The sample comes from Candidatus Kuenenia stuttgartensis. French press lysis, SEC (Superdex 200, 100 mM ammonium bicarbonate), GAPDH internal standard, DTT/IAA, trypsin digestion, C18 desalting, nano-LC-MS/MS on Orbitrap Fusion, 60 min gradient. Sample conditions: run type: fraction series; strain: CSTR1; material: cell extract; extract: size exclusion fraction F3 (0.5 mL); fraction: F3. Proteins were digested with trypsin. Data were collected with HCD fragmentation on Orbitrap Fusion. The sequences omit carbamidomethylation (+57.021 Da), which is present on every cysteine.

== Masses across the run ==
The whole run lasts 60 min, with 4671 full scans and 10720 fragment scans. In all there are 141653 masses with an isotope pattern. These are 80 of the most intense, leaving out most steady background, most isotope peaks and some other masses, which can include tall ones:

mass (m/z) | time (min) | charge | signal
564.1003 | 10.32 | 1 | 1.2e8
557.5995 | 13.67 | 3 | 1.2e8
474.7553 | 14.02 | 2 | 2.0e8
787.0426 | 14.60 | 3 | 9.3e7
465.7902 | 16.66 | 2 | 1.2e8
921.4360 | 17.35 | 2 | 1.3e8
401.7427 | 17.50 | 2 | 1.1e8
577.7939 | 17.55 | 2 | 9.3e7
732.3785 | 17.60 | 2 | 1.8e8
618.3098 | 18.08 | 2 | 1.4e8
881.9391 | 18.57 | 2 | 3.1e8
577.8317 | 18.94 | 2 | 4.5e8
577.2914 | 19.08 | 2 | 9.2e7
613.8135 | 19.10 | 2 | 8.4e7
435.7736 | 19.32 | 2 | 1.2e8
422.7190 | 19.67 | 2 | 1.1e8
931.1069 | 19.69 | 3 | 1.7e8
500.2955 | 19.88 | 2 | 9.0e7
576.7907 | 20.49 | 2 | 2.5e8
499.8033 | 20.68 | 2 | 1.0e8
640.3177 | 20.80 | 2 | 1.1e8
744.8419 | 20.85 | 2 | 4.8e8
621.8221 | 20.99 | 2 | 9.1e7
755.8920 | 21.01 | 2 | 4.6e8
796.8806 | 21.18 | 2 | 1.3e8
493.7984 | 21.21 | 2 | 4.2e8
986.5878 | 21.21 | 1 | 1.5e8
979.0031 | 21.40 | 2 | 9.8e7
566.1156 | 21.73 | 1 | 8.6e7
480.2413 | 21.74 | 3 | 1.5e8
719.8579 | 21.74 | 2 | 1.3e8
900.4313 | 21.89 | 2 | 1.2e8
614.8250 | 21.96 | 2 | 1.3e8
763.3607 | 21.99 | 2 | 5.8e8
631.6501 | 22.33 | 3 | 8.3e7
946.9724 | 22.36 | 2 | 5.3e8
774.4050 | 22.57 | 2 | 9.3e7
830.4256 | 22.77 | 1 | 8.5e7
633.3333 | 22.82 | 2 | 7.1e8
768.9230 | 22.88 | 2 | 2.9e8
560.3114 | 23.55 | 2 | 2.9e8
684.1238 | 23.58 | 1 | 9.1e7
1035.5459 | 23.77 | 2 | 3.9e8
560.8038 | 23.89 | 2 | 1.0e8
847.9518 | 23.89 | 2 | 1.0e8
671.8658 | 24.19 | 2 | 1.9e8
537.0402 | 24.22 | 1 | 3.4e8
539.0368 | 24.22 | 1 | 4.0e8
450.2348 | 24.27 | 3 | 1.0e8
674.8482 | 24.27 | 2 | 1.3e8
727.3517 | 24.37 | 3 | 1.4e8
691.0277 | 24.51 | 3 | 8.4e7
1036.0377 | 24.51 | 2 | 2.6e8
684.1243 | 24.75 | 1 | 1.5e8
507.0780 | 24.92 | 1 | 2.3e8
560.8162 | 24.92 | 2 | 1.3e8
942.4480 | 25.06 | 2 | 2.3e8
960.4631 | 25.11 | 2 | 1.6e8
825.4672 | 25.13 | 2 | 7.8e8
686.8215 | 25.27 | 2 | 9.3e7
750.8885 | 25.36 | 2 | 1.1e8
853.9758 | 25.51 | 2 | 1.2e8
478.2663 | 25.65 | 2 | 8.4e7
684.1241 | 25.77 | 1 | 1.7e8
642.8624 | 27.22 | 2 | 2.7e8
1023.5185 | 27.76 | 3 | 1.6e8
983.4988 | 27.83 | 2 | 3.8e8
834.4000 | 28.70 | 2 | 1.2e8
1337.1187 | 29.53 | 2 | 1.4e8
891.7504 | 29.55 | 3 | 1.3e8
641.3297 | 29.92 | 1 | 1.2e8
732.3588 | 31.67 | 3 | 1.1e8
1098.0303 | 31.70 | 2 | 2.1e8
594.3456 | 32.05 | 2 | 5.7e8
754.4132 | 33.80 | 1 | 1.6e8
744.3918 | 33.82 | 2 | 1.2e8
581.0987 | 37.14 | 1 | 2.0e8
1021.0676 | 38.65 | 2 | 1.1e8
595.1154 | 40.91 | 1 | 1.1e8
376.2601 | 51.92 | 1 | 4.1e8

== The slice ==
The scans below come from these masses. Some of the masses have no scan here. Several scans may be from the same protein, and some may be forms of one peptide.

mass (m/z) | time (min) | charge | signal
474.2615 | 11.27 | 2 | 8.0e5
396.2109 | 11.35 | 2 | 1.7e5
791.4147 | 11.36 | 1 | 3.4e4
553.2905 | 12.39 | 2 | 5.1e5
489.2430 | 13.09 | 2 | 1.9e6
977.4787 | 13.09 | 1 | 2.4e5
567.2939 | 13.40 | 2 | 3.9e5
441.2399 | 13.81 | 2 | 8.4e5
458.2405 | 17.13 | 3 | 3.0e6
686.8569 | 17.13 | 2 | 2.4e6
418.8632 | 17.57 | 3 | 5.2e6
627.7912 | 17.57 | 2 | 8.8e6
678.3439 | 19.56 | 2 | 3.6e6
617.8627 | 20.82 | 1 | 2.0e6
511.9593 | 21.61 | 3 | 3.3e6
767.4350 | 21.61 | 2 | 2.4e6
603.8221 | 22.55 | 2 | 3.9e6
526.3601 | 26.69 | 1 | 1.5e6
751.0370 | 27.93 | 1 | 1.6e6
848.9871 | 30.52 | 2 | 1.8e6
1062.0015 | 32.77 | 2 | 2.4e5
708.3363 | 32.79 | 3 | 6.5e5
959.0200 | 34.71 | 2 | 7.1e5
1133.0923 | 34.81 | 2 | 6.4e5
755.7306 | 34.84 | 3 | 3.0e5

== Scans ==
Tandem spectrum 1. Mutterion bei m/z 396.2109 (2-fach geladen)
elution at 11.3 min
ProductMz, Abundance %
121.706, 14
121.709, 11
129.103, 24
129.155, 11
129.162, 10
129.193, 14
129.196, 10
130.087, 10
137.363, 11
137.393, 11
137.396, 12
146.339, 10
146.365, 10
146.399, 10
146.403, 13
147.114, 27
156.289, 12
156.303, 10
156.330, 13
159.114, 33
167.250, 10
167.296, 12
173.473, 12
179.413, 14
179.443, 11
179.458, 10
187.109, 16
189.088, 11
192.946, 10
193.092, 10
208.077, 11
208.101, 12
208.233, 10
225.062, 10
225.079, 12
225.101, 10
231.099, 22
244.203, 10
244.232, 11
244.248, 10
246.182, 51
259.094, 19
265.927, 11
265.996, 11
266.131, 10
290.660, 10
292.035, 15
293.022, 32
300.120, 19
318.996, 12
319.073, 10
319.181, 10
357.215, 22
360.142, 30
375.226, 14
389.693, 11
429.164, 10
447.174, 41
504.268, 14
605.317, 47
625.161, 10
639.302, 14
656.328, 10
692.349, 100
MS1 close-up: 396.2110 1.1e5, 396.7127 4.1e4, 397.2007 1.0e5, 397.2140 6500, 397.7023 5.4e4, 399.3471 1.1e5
Peak labels:
* 147.114 = y1
* 246.182 = y2
* 375.226 = y3
* 504.268 = y4
* 605.317 = y5
* 692.349 = y6
* 187.109 = b2
* 129.103 = y1-H2O
* 130.087 = y1-NH3
* 357.215 = y3-H2O
* 159.114 = a2
* 360.142 = int. TEE
* 447.174 = int. STEE
Top hit: VSTEEVK
P(correct): 99%
Alternatives: none
From: Uncharacterized protein (KsCSTR_12150, Q1PYA1, Kuenenia stuttgartiensis)

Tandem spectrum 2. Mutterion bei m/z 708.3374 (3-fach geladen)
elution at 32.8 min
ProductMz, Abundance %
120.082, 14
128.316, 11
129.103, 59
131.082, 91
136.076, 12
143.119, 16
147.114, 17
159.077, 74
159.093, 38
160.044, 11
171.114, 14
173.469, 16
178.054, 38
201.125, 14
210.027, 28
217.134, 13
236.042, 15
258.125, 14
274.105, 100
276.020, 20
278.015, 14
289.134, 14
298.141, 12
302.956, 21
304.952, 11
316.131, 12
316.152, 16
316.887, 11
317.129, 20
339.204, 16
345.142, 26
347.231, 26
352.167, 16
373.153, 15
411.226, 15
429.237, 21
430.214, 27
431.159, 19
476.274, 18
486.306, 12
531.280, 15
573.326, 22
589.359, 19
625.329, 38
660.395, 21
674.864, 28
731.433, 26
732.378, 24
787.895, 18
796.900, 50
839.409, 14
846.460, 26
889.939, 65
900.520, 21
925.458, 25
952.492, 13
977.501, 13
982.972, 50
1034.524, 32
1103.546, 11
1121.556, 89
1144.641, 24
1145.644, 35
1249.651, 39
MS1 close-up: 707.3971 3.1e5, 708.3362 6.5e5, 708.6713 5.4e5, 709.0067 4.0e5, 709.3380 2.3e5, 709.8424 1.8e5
Peak labels:
* 147.114 = y1
* 347.231 = y3
* 476.274 = y4
* 589.359 = y5
* 660.395 = y6
* 731.433 = y7
* 846.460 = y8
* 977.501 = y9
* 1034.524 = y10
* 1121.556 = y11
* 1249.651 = y12
* 625.329 = y12++
* 674.864 = y13++
* 732.378 = y14++
* 796.900 = y15++
* 889.939 = y16++
* 925.458 = y17++
* 982.972 = y18++
* 159.077 = b2
* 274.105 = b3
* 345.142 = b4
* 129.103 = y1-H2O
* 1103.546 = y11-H2O
* 787.895 = y15-H2O++
* 131.082 = a2
* 201.125 = int. SL
* 258.125 = int. AW
* 316.131 = int. WE
* 373.153 = int. DAW
* 431.159 = int. WED
* 159.093 = imm. W
Top hit: SADAWEDVKSGMDAALESLK
P(correct): 99%
Alternatives: none
From: Uncharacterized protein (KsCSTR_12150, Q1PYA1, Kuenenia stuttgartiensis)

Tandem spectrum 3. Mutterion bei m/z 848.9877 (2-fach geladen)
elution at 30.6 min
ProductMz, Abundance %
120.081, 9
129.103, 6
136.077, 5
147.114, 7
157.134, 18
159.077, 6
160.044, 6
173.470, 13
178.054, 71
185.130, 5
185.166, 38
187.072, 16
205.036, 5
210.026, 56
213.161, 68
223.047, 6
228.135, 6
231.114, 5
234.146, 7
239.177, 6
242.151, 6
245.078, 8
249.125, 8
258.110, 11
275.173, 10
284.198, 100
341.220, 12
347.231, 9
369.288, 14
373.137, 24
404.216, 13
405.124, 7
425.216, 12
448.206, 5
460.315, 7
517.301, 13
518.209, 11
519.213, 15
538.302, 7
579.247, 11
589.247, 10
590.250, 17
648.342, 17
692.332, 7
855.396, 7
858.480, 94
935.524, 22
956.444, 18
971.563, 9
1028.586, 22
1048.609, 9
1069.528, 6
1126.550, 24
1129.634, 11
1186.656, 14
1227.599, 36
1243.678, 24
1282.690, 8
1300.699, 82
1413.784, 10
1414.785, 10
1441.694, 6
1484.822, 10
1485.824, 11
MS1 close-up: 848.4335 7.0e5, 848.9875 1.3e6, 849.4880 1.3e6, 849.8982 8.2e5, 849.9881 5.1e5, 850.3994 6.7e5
Peak labels:
* 147.114 = y1
* 275.173 = y3
* 404.216 = y4
* 517.301 = y5
* 648.342 = y6
* 858.480 = y8
* 971.563 = y9
* 1028.586 = y10
* 1129.634 = y11
* 1186.656 = y12
* 1243.678 = y13
* 1300.699 = y14
* 1413.784 = y15
* 1484.822 = y16
* 213.161 = b2
* 284.198 = b3
* 129.103 = y1-H2O
* 1282.690 = y14-H2O
* 185.166 = a2
* 157.134 = int. AI-CO
* 159.077 = int. GT
* 185.130 = int. AI
* 228.135 = int. IGG
* 242.151 = int. AIG
* 341.220 = int. VAIG
* 1414.785 = y15 isotope
* 1485.824 = y16 isotope
Top hit: IVAIGGGTGLPIMLEGAK
P(correct): 99%
Alternatives: none
From: Putative gluconeogenesis factor (KsCSTR_28560, A0A2C9CKJ5, Kuenenia stuttgartiensis)
Apparently also in the isolation window: DAADVTGITYIMDADK (2+, m/z 849.90): b2 187.072, b3 258.110, b4 373.137, y4 448.206, y5 579.247, y6 692.332, y7 855.396, y8 956.444, y9 1069.528, y10 1126.550, y11 1227.599, y13 1441.694

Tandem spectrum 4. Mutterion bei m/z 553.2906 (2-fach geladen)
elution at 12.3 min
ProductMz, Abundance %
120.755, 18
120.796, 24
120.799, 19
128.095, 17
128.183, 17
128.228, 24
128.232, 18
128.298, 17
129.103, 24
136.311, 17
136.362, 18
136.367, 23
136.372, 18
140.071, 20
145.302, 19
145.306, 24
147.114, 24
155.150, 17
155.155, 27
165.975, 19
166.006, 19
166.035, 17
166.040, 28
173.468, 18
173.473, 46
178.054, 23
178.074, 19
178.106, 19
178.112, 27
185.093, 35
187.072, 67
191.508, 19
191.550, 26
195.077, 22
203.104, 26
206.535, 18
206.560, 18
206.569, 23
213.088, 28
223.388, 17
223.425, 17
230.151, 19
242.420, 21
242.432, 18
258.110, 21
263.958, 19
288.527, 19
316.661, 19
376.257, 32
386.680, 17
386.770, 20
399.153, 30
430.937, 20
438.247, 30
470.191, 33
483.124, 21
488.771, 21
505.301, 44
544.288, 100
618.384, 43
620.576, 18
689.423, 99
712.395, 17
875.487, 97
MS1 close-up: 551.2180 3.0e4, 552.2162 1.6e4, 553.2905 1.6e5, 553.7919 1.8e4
Peak labels:
* 147.114 = y1
* 376.257 = y3
* 505.301 = y4
* 618.384 = y5
* 689.423 = y6
* 875.487 = y8
* 438.247 = y8++
* 488.771 = y9++
* 129.103 = y1-H2O
* 213.088 = b2-H2O
* 399.153 = b4-H2O
* 470.191 = b5-H2O
* 203.104 = a2
* 544.288 = precursor-H2O++
* 258.110 = int. GEA
Top hit: ETGEALETKK
P(correct): 99%
Alternatives: none
From: Uncharacterized protein (KsCSTR_12150, Q1PYA1, Kuenenia stuttgartiensis)

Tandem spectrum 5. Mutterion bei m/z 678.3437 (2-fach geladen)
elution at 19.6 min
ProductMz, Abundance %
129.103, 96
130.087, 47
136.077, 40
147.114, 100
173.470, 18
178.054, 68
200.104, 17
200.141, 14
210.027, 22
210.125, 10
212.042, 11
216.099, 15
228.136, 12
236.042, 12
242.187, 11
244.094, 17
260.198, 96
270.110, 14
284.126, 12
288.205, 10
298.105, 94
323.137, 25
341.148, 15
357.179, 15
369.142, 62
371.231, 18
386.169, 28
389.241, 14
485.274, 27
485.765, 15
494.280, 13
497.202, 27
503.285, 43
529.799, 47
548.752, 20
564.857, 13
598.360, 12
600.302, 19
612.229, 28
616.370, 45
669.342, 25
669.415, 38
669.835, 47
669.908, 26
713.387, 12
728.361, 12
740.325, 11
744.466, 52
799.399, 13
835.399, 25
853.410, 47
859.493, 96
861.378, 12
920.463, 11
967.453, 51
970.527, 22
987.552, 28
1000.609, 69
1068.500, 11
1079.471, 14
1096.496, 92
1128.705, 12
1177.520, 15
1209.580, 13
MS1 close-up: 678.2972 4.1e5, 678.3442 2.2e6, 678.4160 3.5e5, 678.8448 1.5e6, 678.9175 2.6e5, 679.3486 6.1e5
Peak labels:
* 147.114 = y1
* 260.198 = y2
* 389.241 = y3
* 503.285 = y4
* 616.370 = y5
* 744.466 = y6
* 859.493 = y7
* 987.552 = y8
* 494.280 = y8++
* 529.799 = y9++
* 298.105 = b3
* 369.142 = b4
* 497.202 = b5
* 612.229 = b6
* 740.325 = b7
* 853.410 = b8
* 967.453 = b9
* 1096.496 = b10
* 548.752 = b10++
* 1209.580 = b11
* 129.103 = y1-H2O
* 130.087 = y1-NH3
* 242.187 = y2-H2O
* 371.231 = y3-H2O
* 485.274 = y4-H2O
* 598.360 = y5-H2O
* 970.527 = y8-NH3
* 485.765 = y8-NH3++
* 835.399 = b8-H2O
* 1079.471 = b10-NH3
* 270.110 = a3
* 341.148 = a4
* 1068.500 = a10
* 669.342 = precursor-H2O++
* 669.835 = precursor-NH3++
* 200.104 = int. AQ
* 200.141 = int. LN-CO
* 216.099 = int. QD-CO
* 228.136 = int. LN
* 244.094 = int. QD
* 357.179 = int. LNE
* 386.169 = int. GEAQ
Top hit: [Gln->pyro-Glu]-QGEAQDKLNELK
P(correct): 99%
Alternatives: none
From: Uncharacterized protein (KsCSTR_12150, Q1PYA1, Kuenenia stuttgartiensis)

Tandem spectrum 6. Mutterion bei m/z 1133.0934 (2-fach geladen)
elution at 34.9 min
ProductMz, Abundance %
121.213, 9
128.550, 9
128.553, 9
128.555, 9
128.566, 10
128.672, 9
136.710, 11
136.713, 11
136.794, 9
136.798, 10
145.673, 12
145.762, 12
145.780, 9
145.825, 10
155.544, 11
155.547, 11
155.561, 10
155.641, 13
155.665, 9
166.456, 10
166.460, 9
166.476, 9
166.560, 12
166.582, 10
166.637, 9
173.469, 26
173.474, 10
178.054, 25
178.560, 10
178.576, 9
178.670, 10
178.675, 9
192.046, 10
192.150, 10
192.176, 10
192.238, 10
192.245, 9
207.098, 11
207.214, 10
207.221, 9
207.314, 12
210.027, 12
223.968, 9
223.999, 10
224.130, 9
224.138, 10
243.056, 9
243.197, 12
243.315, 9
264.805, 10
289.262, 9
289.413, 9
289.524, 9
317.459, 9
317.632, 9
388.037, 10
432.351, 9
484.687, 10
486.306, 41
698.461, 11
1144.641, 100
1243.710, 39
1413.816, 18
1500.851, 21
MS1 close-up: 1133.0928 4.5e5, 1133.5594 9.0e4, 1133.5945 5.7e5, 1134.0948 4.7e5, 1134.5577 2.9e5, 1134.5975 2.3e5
Peak labels:
* 486.306 = y4
* 698.461 = y6
* 1144.641 = y10
* 1243.710 = y11
* 1413.816 = y13
* 1500.851 = y14
Top hit: AYNSSELSGIVPFSDVIPTLR
P(correct): 90%
Alternatives: none
From: Putative gluconeogenesis factor (KsCSTR_28560, A0A2C9CKJ5, Kuenenia stuttgartiensis)

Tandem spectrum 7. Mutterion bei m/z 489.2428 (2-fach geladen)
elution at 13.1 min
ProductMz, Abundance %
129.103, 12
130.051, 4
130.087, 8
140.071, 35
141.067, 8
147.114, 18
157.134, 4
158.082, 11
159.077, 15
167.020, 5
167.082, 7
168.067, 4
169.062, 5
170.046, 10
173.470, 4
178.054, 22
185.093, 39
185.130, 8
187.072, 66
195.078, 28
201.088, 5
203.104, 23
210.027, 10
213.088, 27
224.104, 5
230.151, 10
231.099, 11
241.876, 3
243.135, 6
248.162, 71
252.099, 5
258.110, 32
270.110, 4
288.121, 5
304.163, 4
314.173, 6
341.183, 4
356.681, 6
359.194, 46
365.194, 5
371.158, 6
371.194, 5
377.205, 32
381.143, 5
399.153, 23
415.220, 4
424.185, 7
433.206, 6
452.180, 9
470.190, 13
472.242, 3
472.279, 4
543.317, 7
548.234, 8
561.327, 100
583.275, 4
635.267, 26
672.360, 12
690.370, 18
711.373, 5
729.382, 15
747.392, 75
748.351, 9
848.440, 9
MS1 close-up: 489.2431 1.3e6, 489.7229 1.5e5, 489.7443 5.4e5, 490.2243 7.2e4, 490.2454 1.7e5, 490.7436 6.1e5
Compared with scan 4, this peptide measures about 128.10 Da lighter. Shared peaks include that scan's y1. Moved by the same mass: scan 4's y3 to 248.162 (y2 here), y4 to 377.205 (y3 here), y6 to 561.327 (y5 here), y8 to 747.392 (y7 here).
Peak labels:
* 147.114 = y1
* 248.162 = y2
* 377.205 = y3
* 561.327 = y5
* 690.370 = y6
* 747.392 = y7
* 848.440 = y8
* 231.099 = b2
* 288.121 = b3
* 129.103 = y1-H2O
* 130.087 = y1-NH3
* 230.151 = y2-H2O
* 359.194 = y3-H2O
* 472.279 = y4-H2O
* 543.317 = y5-H2O
* 672.360 = y6-H2O
* 729.382 = y7-H2O
* 365.194 = y7-H2O++
* 213.088 = b2-H2O
* 270.110 = b3-H2O
* 399.153 = b4-H2O
* 470.190 = b5-H2O
* 583.275 = b6-H2O
* 203.104 = a2
* 141.067 = int. TG-H2O
* 157.134 = int. AL-CO
* 159.077 = int. TG
* 169.062 = int. GE-H2O
* 185.130 = int. AL
* 187.072 = int. GE
* 201.088 = int. EA
* 243.135 = int. LE
* 258.110 = int. GEA
* 314.173 = int. EAL
* 371.194 = int. GEAL
* 415.220 = int. ALET
Top hit: ETGEALETK
P(correct): 99%
Alternatives: none
From: Uncharacterized protein (KsCSTR_12150, Q1PYA1, Kuenenia stuttgartiensis)
Apparently also in the isolation window: ETLSDEER (2+, m/z 489.72): y2 304.163, y3 433.206, y4 548.234, y5 635.267, y6 748.351

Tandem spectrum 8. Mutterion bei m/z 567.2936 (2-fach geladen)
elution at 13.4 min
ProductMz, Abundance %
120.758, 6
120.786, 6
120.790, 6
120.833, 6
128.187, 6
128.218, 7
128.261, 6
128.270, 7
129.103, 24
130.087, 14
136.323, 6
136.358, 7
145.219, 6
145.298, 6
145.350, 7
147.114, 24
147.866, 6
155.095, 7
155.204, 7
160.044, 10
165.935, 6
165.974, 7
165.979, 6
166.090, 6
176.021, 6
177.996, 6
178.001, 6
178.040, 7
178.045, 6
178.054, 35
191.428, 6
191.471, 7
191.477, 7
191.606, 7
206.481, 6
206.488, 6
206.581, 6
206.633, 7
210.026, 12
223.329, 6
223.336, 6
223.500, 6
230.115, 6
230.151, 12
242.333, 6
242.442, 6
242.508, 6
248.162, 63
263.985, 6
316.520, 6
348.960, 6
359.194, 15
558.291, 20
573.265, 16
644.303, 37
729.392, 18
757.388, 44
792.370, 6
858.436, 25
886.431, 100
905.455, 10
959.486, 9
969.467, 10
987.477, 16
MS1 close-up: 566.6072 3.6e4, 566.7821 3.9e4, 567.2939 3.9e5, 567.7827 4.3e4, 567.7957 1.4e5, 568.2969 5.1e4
Peak labels:
* 147.114 = y1
* 248.162 = y2
* 573.265 = b5
* 644.303 = b6
* 757.388 = b7
* 886.431 = b8
* 987.477 = b9
* 129.103 = y1-H2O
* 130.087 = y1-NH3
* 230.151 = y2-H2O
* 359.194 = y3-H2O
* 969.467 = b9-H2O
* 729.392 = a7
* 858.436 = a8
* 959.486 = a9
* 558.291 = precursor-H2O++
Top hit: RETGEALETK
P(correct): 90%
Alternatives: none
From: Uncharacterized protein (KsCSTR_12150, Q1PYA1, Kuenenia stuttgartiensis)

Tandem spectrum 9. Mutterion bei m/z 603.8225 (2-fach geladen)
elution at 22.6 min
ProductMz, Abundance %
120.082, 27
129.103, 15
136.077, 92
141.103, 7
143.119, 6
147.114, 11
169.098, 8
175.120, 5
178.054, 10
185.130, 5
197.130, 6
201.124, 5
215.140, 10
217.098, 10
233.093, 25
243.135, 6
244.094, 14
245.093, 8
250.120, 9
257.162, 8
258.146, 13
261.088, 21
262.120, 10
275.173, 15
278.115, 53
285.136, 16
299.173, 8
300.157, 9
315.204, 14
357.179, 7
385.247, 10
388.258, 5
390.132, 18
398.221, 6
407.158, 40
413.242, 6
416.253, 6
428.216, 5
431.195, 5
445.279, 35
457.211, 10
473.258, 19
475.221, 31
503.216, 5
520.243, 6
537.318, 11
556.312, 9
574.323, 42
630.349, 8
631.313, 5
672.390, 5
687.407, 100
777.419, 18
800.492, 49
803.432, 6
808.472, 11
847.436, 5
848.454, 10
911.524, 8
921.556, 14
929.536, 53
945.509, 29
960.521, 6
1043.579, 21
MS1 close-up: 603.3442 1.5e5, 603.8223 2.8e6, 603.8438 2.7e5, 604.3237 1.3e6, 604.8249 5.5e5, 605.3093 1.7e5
Peak labels:
* 147.114 = y1
* 275.173 = y2
* 388.258 = y3
* 445.279 = y4
* 574.323 = y5
* 687.407 = y6
* 800.492 = y7
* 929.536 = y8
* 1043.579 = y9
* 278.115 = b2
* 407.158 = b3
* 520.243 = b4
* 129.103 = y1-H2O
* 257.162 = y2-H2O
* 258.146 = y2-NH3
* 556.312 = y5-H2O
* 911.524 = y8-H2O
* 261.088 = b2-NH3
* 390.132 = b3-NH3
* 503.216 = b4-NH3
* 250.120 = a2
* 215.140 = int. EI-CO
* 243.135 = int. EI
* 244.094 = int. NE
* 299.173 = int. GLQ
* 300.157 = int. IEG
* 357.179 = int. NEI
* 413.242 = int. IIEG
* 428.216 = int. EGLQ
* 136.077 = imm. Y
Top hit: YNEIIEGLQK
P(correct): 99%
Alternatives: none
From: Uncharacterized protein (KsCSTR_12150, Q1PYA1, Kuenenia stuttgartiensis)

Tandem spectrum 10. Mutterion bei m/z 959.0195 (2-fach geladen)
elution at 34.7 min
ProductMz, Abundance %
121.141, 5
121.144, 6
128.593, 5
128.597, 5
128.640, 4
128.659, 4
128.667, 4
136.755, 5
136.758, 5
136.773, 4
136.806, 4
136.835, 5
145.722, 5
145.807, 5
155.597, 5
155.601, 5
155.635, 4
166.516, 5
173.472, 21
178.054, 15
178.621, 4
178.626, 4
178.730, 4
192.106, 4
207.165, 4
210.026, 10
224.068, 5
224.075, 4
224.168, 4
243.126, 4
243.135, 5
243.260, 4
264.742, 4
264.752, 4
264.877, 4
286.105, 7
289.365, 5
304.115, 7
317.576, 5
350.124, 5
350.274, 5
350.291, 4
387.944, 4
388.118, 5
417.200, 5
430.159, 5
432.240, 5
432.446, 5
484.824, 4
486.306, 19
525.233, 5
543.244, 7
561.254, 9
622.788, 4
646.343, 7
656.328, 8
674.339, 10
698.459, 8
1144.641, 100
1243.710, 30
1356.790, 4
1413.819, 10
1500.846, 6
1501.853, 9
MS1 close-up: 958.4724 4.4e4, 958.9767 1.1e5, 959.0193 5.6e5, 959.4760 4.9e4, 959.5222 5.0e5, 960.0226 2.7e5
Compared with scan 6, this peptide measures about 348.15 Da lighter. Shared peaks include that scan's y4, y6, y10, y11, y13 and y14.
Peak labels:
* 486.306 = y4
* 698.459 = y6
* 1144.641 = y10
* 1243.710 = y11
* 1356.790 = y12
* 1413.819 = y13
* 1500.846 = y14
* 304.115 = b3
* 417.200 = b4
* 561.254 = b6
* 674.339 = b7
* 286.105 = b3-H2O
* 543.244 = b6-H2O
* 656.328 = b7-H2O
* 646.343 = a7
* 243.135 = int. EL
* 1501.853 = y14 isotope
Top hit: SSELSGIVPFSDVIPTLR
P(correct): 90%
Alternatives: none
From: Putative gluconeogenesis factor (KsCSTR_28560, A0A2C9CKJ5, Kuenenia stuttgartiensis)

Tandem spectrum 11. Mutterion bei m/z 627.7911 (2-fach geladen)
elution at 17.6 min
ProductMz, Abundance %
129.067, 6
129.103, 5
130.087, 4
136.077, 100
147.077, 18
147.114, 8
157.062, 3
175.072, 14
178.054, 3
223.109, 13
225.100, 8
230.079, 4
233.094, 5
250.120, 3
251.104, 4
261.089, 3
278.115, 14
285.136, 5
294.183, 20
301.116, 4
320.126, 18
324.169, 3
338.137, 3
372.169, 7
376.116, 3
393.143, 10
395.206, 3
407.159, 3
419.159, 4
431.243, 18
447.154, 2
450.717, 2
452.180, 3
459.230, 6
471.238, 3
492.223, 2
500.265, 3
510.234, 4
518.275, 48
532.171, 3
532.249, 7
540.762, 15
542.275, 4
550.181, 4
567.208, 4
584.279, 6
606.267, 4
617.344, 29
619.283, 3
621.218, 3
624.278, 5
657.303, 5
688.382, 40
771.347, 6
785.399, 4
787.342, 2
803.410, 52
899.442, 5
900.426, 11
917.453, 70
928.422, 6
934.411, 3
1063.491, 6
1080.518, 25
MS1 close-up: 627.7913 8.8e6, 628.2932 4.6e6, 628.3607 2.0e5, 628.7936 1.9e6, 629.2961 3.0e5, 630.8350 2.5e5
Peak labels:
* 147.114 = y1
* 294.183 = y2
* 431.243 = y3
* 518.275 = y4
* 617.344 = y5
* 688.382 = y6
* 803.410 = y7
* 917.453 = y8
* 459.230 = y8++
* 1080.518 = y9
* 540.762 = y9++
* 584.279 = y10++
* 175.072 = b2
* 338.137 = b3
* 452.180 = b4
* 567.208 = b5
* 129.103 = y1-H2O
* 130.087 = y1-NH3
* 500.265 = y4-H2O
* 785.399 = y7-H2O
* 899.442 = y8-H2O
* 900.426 = y8-NH3
* 450.717 = y8-NH3++
* 1063.491 = y9-NH3
* 532.249 = y9-NH3++
* 157.062 = b2-H2O
* 320.126 = b3-H2O
* 550.181 = b5-NH3
* 621.218 = b6-NH3
* 147.077 = a2
* 619.283 = precursor-NH3++
* 223.109 = int. SY-CO
* 225.100 = int. SH
* 230.079 = int. ND
* 233.094 = int. SY-H2O
* 250.120 = int. YN-CO
* 251.104 = int. SY
* 278.115 = int. YN
* 285.136 = int. HF
* 301.116 = int. NDA
* 324.169 = int. VSH
* 372.169 = int. SHF
* 393.143 = int. YND
* 395.206 = int. AVSH
* 471.238 = int. VSHF
* 136.077 = imm. Y
Top hit: SSYNDAVSHFK
P(correct): 99%
Alternatives: none
From: Uncharacterized protein (KsCSTR_12150, Q1PYA1, Kuenenia stuttgartiensis)

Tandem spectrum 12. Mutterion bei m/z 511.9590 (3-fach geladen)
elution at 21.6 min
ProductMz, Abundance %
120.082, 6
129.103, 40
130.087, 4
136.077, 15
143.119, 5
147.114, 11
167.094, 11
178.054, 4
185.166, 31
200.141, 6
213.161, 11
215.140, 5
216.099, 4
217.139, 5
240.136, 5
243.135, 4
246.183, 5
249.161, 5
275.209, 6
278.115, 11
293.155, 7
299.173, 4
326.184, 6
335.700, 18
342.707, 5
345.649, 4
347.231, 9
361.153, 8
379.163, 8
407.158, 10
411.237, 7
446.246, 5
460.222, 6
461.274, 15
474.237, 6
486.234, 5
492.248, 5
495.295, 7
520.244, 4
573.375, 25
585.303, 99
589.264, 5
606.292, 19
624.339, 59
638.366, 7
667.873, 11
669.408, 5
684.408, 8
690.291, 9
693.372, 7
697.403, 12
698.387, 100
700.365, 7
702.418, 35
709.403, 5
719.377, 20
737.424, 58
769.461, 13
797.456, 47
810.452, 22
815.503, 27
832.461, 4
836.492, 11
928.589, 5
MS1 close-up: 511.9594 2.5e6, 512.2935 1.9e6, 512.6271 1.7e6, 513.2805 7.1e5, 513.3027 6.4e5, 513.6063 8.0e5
Peak labels:
* 147.114 = y1
* 275.209 = y2
* 573.375 = y5
* 702.418 = y6
* 815.503 = y7
* 928.589 = y8
* 667.873 = y11++
* 200.141 = b2
* 606.292 = b5
* 719.377 = b6
* 832.461 = b7
* 129.103 = y1-H2O
* 130.087 = y1-NH3
* 684.408 = y6-H2O
* 342.707 = y6-H2O++
* 460.222 = b4-NH3
* 589.264 = b5-NH3
* 299.173 = int. GLQ
* 407.158 = int. YNE
* 520.244 = int. YNEI
* 136.077 = imm. Y
Top hit: AKYNEIIEGLQKK
P(correct): 99%
Alternatives: none
From: Uncharacterized protein (KsCSTR_12150, Q1PYA1, Kuenenia stuttgartiensis)

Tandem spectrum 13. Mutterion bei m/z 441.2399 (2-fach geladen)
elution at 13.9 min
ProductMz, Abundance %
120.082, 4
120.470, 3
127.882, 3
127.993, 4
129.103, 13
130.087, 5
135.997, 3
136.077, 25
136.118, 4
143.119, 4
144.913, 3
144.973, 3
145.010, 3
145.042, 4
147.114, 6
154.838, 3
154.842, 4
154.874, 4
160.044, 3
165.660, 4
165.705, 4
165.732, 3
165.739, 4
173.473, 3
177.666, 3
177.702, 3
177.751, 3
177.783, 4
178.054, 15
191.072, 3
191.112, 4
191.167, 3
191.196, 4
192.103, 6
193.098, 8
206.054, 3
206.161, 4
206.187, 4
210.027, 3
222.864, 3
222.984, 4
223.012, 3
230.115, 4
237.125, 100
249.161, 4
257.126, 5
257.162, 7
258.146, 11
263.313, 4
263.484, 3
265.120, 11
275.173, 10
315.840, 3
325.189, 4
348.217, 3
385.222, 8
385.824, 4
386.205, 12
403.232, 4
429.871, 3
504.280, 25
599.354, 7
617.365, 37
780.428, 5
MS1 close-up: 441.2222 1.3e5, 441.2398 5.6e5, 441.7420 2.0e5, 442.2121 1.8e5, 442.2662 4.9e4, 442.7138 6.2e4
Peak labels:
* 147.114 = y1
* 275.173 = y2
* 403.232 = y3
* 504.280 = y4
* 617.365 = y5
* 780.428 = y6
* 265.120 = b2
* 129.103 = y1-H2O
* 130.087 = y1-NH3
* 257.162 = y2-H2O
* 258.146 = y2-NH3
* 385.222 = y3-H2O
* 386.205 = y3-NH3
* 599.354 = y5-H2O
* 237.125 = a2
* 230.115 = int. TQ
* 257.126 = int. QQ
* 136.077 = imm. Y
Top hit: TYLTQQK
P(correct): 75%
Alternatives: TYLTQAGK (20%)
The evidence is split between these peptides.
From: Uncharacterized protein (KsCSTR_12150, Q1PYA1, Kuenenia stuttgartiensis), if the peptide is right

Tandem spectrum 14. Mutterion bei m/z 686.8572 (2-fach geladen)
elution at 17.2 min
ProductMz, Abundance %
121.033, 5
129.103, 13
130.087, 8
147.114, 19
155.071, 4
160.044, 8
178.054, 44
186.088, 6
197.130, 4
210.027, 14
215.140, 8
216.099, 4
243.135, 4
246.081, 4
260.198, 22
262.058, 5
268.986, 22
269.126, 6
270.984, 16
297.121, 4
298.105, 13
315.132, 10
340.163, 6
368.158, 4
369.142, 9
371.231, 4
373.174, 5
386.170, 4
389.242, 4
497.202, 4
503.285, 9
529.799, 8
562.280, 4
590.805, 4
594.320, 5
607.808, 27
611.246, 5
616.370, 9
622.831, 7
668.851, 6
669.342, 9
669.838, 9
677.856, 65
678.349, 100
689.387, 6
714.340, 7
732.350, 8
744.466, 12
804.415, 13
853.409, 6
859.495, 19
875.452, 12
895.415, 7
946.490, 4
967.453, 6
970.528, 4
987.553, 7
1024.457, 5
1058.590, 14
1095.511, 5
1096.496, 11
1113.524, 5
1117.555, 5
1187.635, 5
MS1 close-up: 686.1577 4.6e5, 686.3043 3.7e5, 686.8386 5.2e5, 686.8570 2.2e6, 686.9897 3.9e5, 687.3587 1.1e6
Against scan 5, this peptide measures about 17.03 Da heavier. Shared peaks include scan 5's y2, y3, y4, y5, y6, y7, y8 and y9++. Shifted by that mass: scan 5's b3 to 315.132, b4 to 386.170, b10 to 1113.524.
Peak labels:
* 147.114 = y1
* 260.198 = y2
* 389.242 = y3
* 503.285 = y4
* 616.370 = y5
* 744.466 = y6
* 859.495 = y7
* 987.553 = y8
* 1058.590 = y9
* 529.799 = y9++
* 1187.635 = y10
* 594.320 = y10++
* 622.831 = y11++
* 186.088 = b2
* 315.132 = b3
* 386.170 = b4
* 1113.524 = b10
* 129.103 = y1-H2O
* 130.087 = y1-NH3
* 371.231 = y3-H2O
* 970.528 = y8-NH3
* 297.121 = b3-H2O
* 298.105 = b3-NH3
* 368.158 = b4-H2O
* 369.142 = b4-NH3
* 497.202 = b5-NH3
* 611.246 = b6-H2O
* 853.409 = b8-NH3
* 967.453 = b9-NH3
* 1095.511 = b10-H2O
* 1096.496 = b10-NH3
* 677.856 = precursor-H2O++
* 678.349 = precursor-NH3++
* 215.140 = int. EL-CO
* 243.135 = int. EL
Top hit: QGEAQDKLNELK
P(correct): 99%
Alternatives: none
From: Uncharacterized protein (KsCSTR_12150, Q1PYA1, Kuenenia stuttgartiensis)

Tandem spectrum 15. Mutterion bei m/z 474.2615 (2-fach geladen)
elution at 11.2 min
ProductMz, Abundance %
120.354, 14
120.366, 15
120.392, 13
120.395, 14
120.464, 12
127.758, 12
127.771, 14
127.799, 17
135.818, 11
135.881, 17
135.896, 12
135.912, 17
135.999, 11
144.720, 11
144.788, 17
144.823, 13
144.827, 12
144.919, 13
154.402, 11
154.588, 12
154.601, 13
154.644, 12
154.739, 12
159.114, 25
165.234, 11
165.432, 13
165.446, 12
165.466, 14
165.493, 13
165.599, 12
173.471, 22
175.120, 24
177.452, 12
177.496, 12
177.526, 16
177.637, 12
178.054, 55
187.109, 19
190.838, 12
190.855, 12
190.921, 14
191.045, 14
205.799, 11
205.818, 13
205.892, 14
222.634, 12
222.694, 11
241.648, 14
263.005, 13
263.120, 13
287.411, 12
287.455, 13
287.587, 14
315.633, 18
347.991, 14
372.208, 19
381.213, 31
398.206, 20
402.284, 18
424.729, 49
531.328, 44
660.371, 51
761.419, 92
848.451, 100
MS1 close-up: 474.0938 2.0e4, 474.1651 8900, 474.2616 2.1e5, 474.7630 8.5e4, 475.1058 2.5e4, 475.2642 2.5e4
Against scan 1, the neutral mass is about 156.10 Da heavier. Recurring here: that scan's b2. Shifted by that mass: scan 1's y2 to 402.284 (y3 here), y3 to 531.328 (y4 here), y4 to 660.371 (y5 here), y5 to 761.419 (y6 here), y6 to 848.451 (y7 here).
Peak labels:
* 175.120 = y1
* 402.284 = y3
* 531.328 = y4
* 660.371 = y5
* 761.419 = y6
* 381.213 = y6++
* 848.451 = y7
* 424.729 = y7++
* 187.109 = b2
* 372.208 = y6-H2O++
* 159.114 = a2
Top hit: VSTEEVKR
P(correct): 99%
Alternatives: none
From: Uncharacterized protein (KsCSTR_12150, Q1PYA1, Kuenenia stuttgartiensis)

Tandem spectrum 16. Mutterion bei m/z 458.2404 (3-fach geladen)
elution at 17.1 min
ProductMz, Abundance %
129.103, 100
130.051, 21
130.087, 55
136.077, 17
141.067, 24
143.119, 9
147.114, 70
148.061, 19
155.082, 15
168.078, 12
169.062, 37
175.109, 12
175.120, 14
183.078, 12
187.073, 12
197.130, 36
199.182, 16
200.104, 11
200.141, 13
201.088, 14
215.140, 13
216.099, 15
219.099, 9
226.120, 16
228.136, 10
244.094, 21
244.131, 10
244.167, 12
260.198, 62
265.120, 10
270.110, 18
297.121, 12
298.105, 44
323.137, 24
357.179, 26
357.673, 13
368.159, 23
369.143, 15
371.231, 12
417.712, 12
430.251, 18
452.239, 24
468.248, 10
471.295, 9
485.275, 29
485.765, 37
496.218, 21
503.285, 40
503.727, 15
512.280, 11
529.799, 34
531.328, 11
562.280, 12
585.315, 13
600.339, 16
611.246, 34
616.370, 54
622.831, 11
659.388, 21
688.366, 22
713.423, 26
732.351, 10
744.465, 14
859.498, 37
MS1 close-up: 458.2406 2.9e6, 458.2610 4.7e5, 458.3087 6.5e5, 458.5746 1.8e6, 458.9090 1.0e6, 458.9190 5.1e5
The same neutral mass as scan 14, in a different charge state and at about the same time. Shared peaks include scan 14's y1, y2, y4, y5, y6, y7, y9++ and y11++.
Peak labels:
* 147.114 = y1
* 260.198 = y2
* 503.285 = y4
* 616.370 = y5
* 744.465 = y6
* 859.498 = y7
* 430.251 = y7++
* 529.799 = y9++
* 622.831 = y11++
* 129.103 = y1-H2O
* 130.087 = y1-NH3
* 371.231 = y3-H2O
* 485.275 = y4-H2O
* 485.765 = y8-NH3++
* 585.315 = y10-H2O++
* 168.078 = b2-H2O
* 169.062 = b2-NH3
* 297.121 = b3-H2O
* 298.105 = b3-NH3
* 368.159 = b4-H2O
* 369.143 = b4-NH3
* 496.218 = b5-H2O
* 611.246 = b6-H2O
* 452.239 = precursor-H2O+++
* 183.078 = int. EA-H2O
* 187.073 = int. GE
* 200.104 = int. AQ
* 200.141 = int. LN-CO
* 201.088 = int. EA
* 216.099 = int. QD-CO
* 228.136 = int. LN
* 244.094 = int. QD
* 244.131 = int. DK
* 357.179 = int. LNE
Top hit: QGEAQDKLNELK
P(correct): 99%
Alternatives: none
From: Uncharacterized protein (KsCSTR_12150, Q1PYA1, Kuenenia stuttgartiensis)

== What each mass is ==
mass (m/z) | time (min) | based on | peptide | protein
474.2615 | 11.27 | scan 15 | VSTEEVKR | Uncharacterized protein (Q1PYA1)
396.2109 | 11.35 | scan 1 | VSTEEVK | Uncharacterized protein (Q1PYA1)
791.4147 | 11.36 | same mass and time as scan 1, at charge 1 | VSTEEVK | Uncharacterized protein (Q1PYA1)
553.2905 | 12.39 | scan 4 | ETGEALETKK | Uncharacterized protein (Q1PYA1)
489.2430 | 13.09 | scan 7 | ETGEALETK | Uncharacterized protein (Q1PYA1)
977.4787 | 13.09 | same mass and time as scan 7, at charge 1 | ETGEALETK | Uncharacterized protein (Q1PYA1)
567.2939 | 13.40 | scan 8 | RETGEALETK | Uncharacterized protein (Q1PYA1)
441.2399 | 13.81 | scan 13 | TYLTQQK (uncertain) | Uncharacterized protein (Q1PYA1), if the peptide is right
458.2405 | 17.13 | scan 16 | QGEAQDKLNELK | Uncharacterized protein (Q1PYA1)
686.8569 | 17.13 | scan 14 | QGEAQDKLNELK | Uncharacterized protein (Q1PYA1)
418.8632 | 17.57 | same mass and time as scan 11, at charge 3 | SSYNDAVSHFK | Uncharacterized protein (Q1PYA1)
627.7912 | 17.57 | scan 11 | SSYNDAVSHFK | Uncharacterized protein (Q1PYA1)
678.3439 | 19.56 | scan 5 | [Gln->pyro-Glu]-QGEAQDKLNELK | Uncharacterized protein (Q1PYA1)
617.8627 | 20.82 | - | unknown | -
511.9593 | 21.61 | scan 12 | AKYNEIIEGLQKK | Uncharacterized protein (Q1PYA1)
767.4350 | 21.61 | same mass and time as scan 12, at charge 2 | AKYNEIIEGLQKK | Uncharacterized protein (Q1PYA1)
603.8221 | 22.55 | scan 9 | YNEIIEGLQK | Uncharacterized protein (Q1PYA1)
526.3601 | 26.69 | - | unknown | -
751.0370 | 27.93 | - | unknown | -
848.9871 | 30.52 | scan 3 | IVAIGGGTGLPIMLEGAK | Putative gluconeogenesis factor (A0A2C9CKJ5)
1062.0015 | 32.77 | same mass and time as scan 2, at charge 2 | SADAWEDVKSGMDAALESLK | Uncharacterized protein (Q1PYA1)
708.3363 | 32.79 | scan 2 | SADAWEDVKSGMDAALESLK | Uncharacterized protein (Q1PYA1)
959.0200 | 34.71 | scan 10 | SSELSGIVPFSDVIPTLR | Putative gluconeogenesis factor (A0A2C9CKJ5)
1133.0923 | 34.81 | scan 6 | AYNSSELSGIVPFSDVIPTLR | Putative gluconeogenesis factor (A0A2C9CKJ5)
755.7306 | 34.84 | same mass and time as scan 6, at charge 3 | AYNSSELSGIVPFSDVIPTLR | Putative gluconeogenesis factor (A0A2C9CKJ5)

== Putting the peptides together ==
- Scans 1, 2, 4, 5, 7, 8, 9, 11, 12, 14, 15 and 16: 10 peptides of Uncharacterized protein (KsCSTR_12150, Q1PYA1, Kuenenia stuttgartiensis). These scans cover residues 46-63, 104-128 and 131-161 of its 161 residues. Scan 13 may belong here too.
- Scans 3, 6 and 10: 3 peptides of Putative gluconeogenesis factor (KsCSTR_28560, A0A2C9CKJ5, Kuenenia stuttgartiensis). These scans cover residues 83-103 and 237-254 of its 565 residues.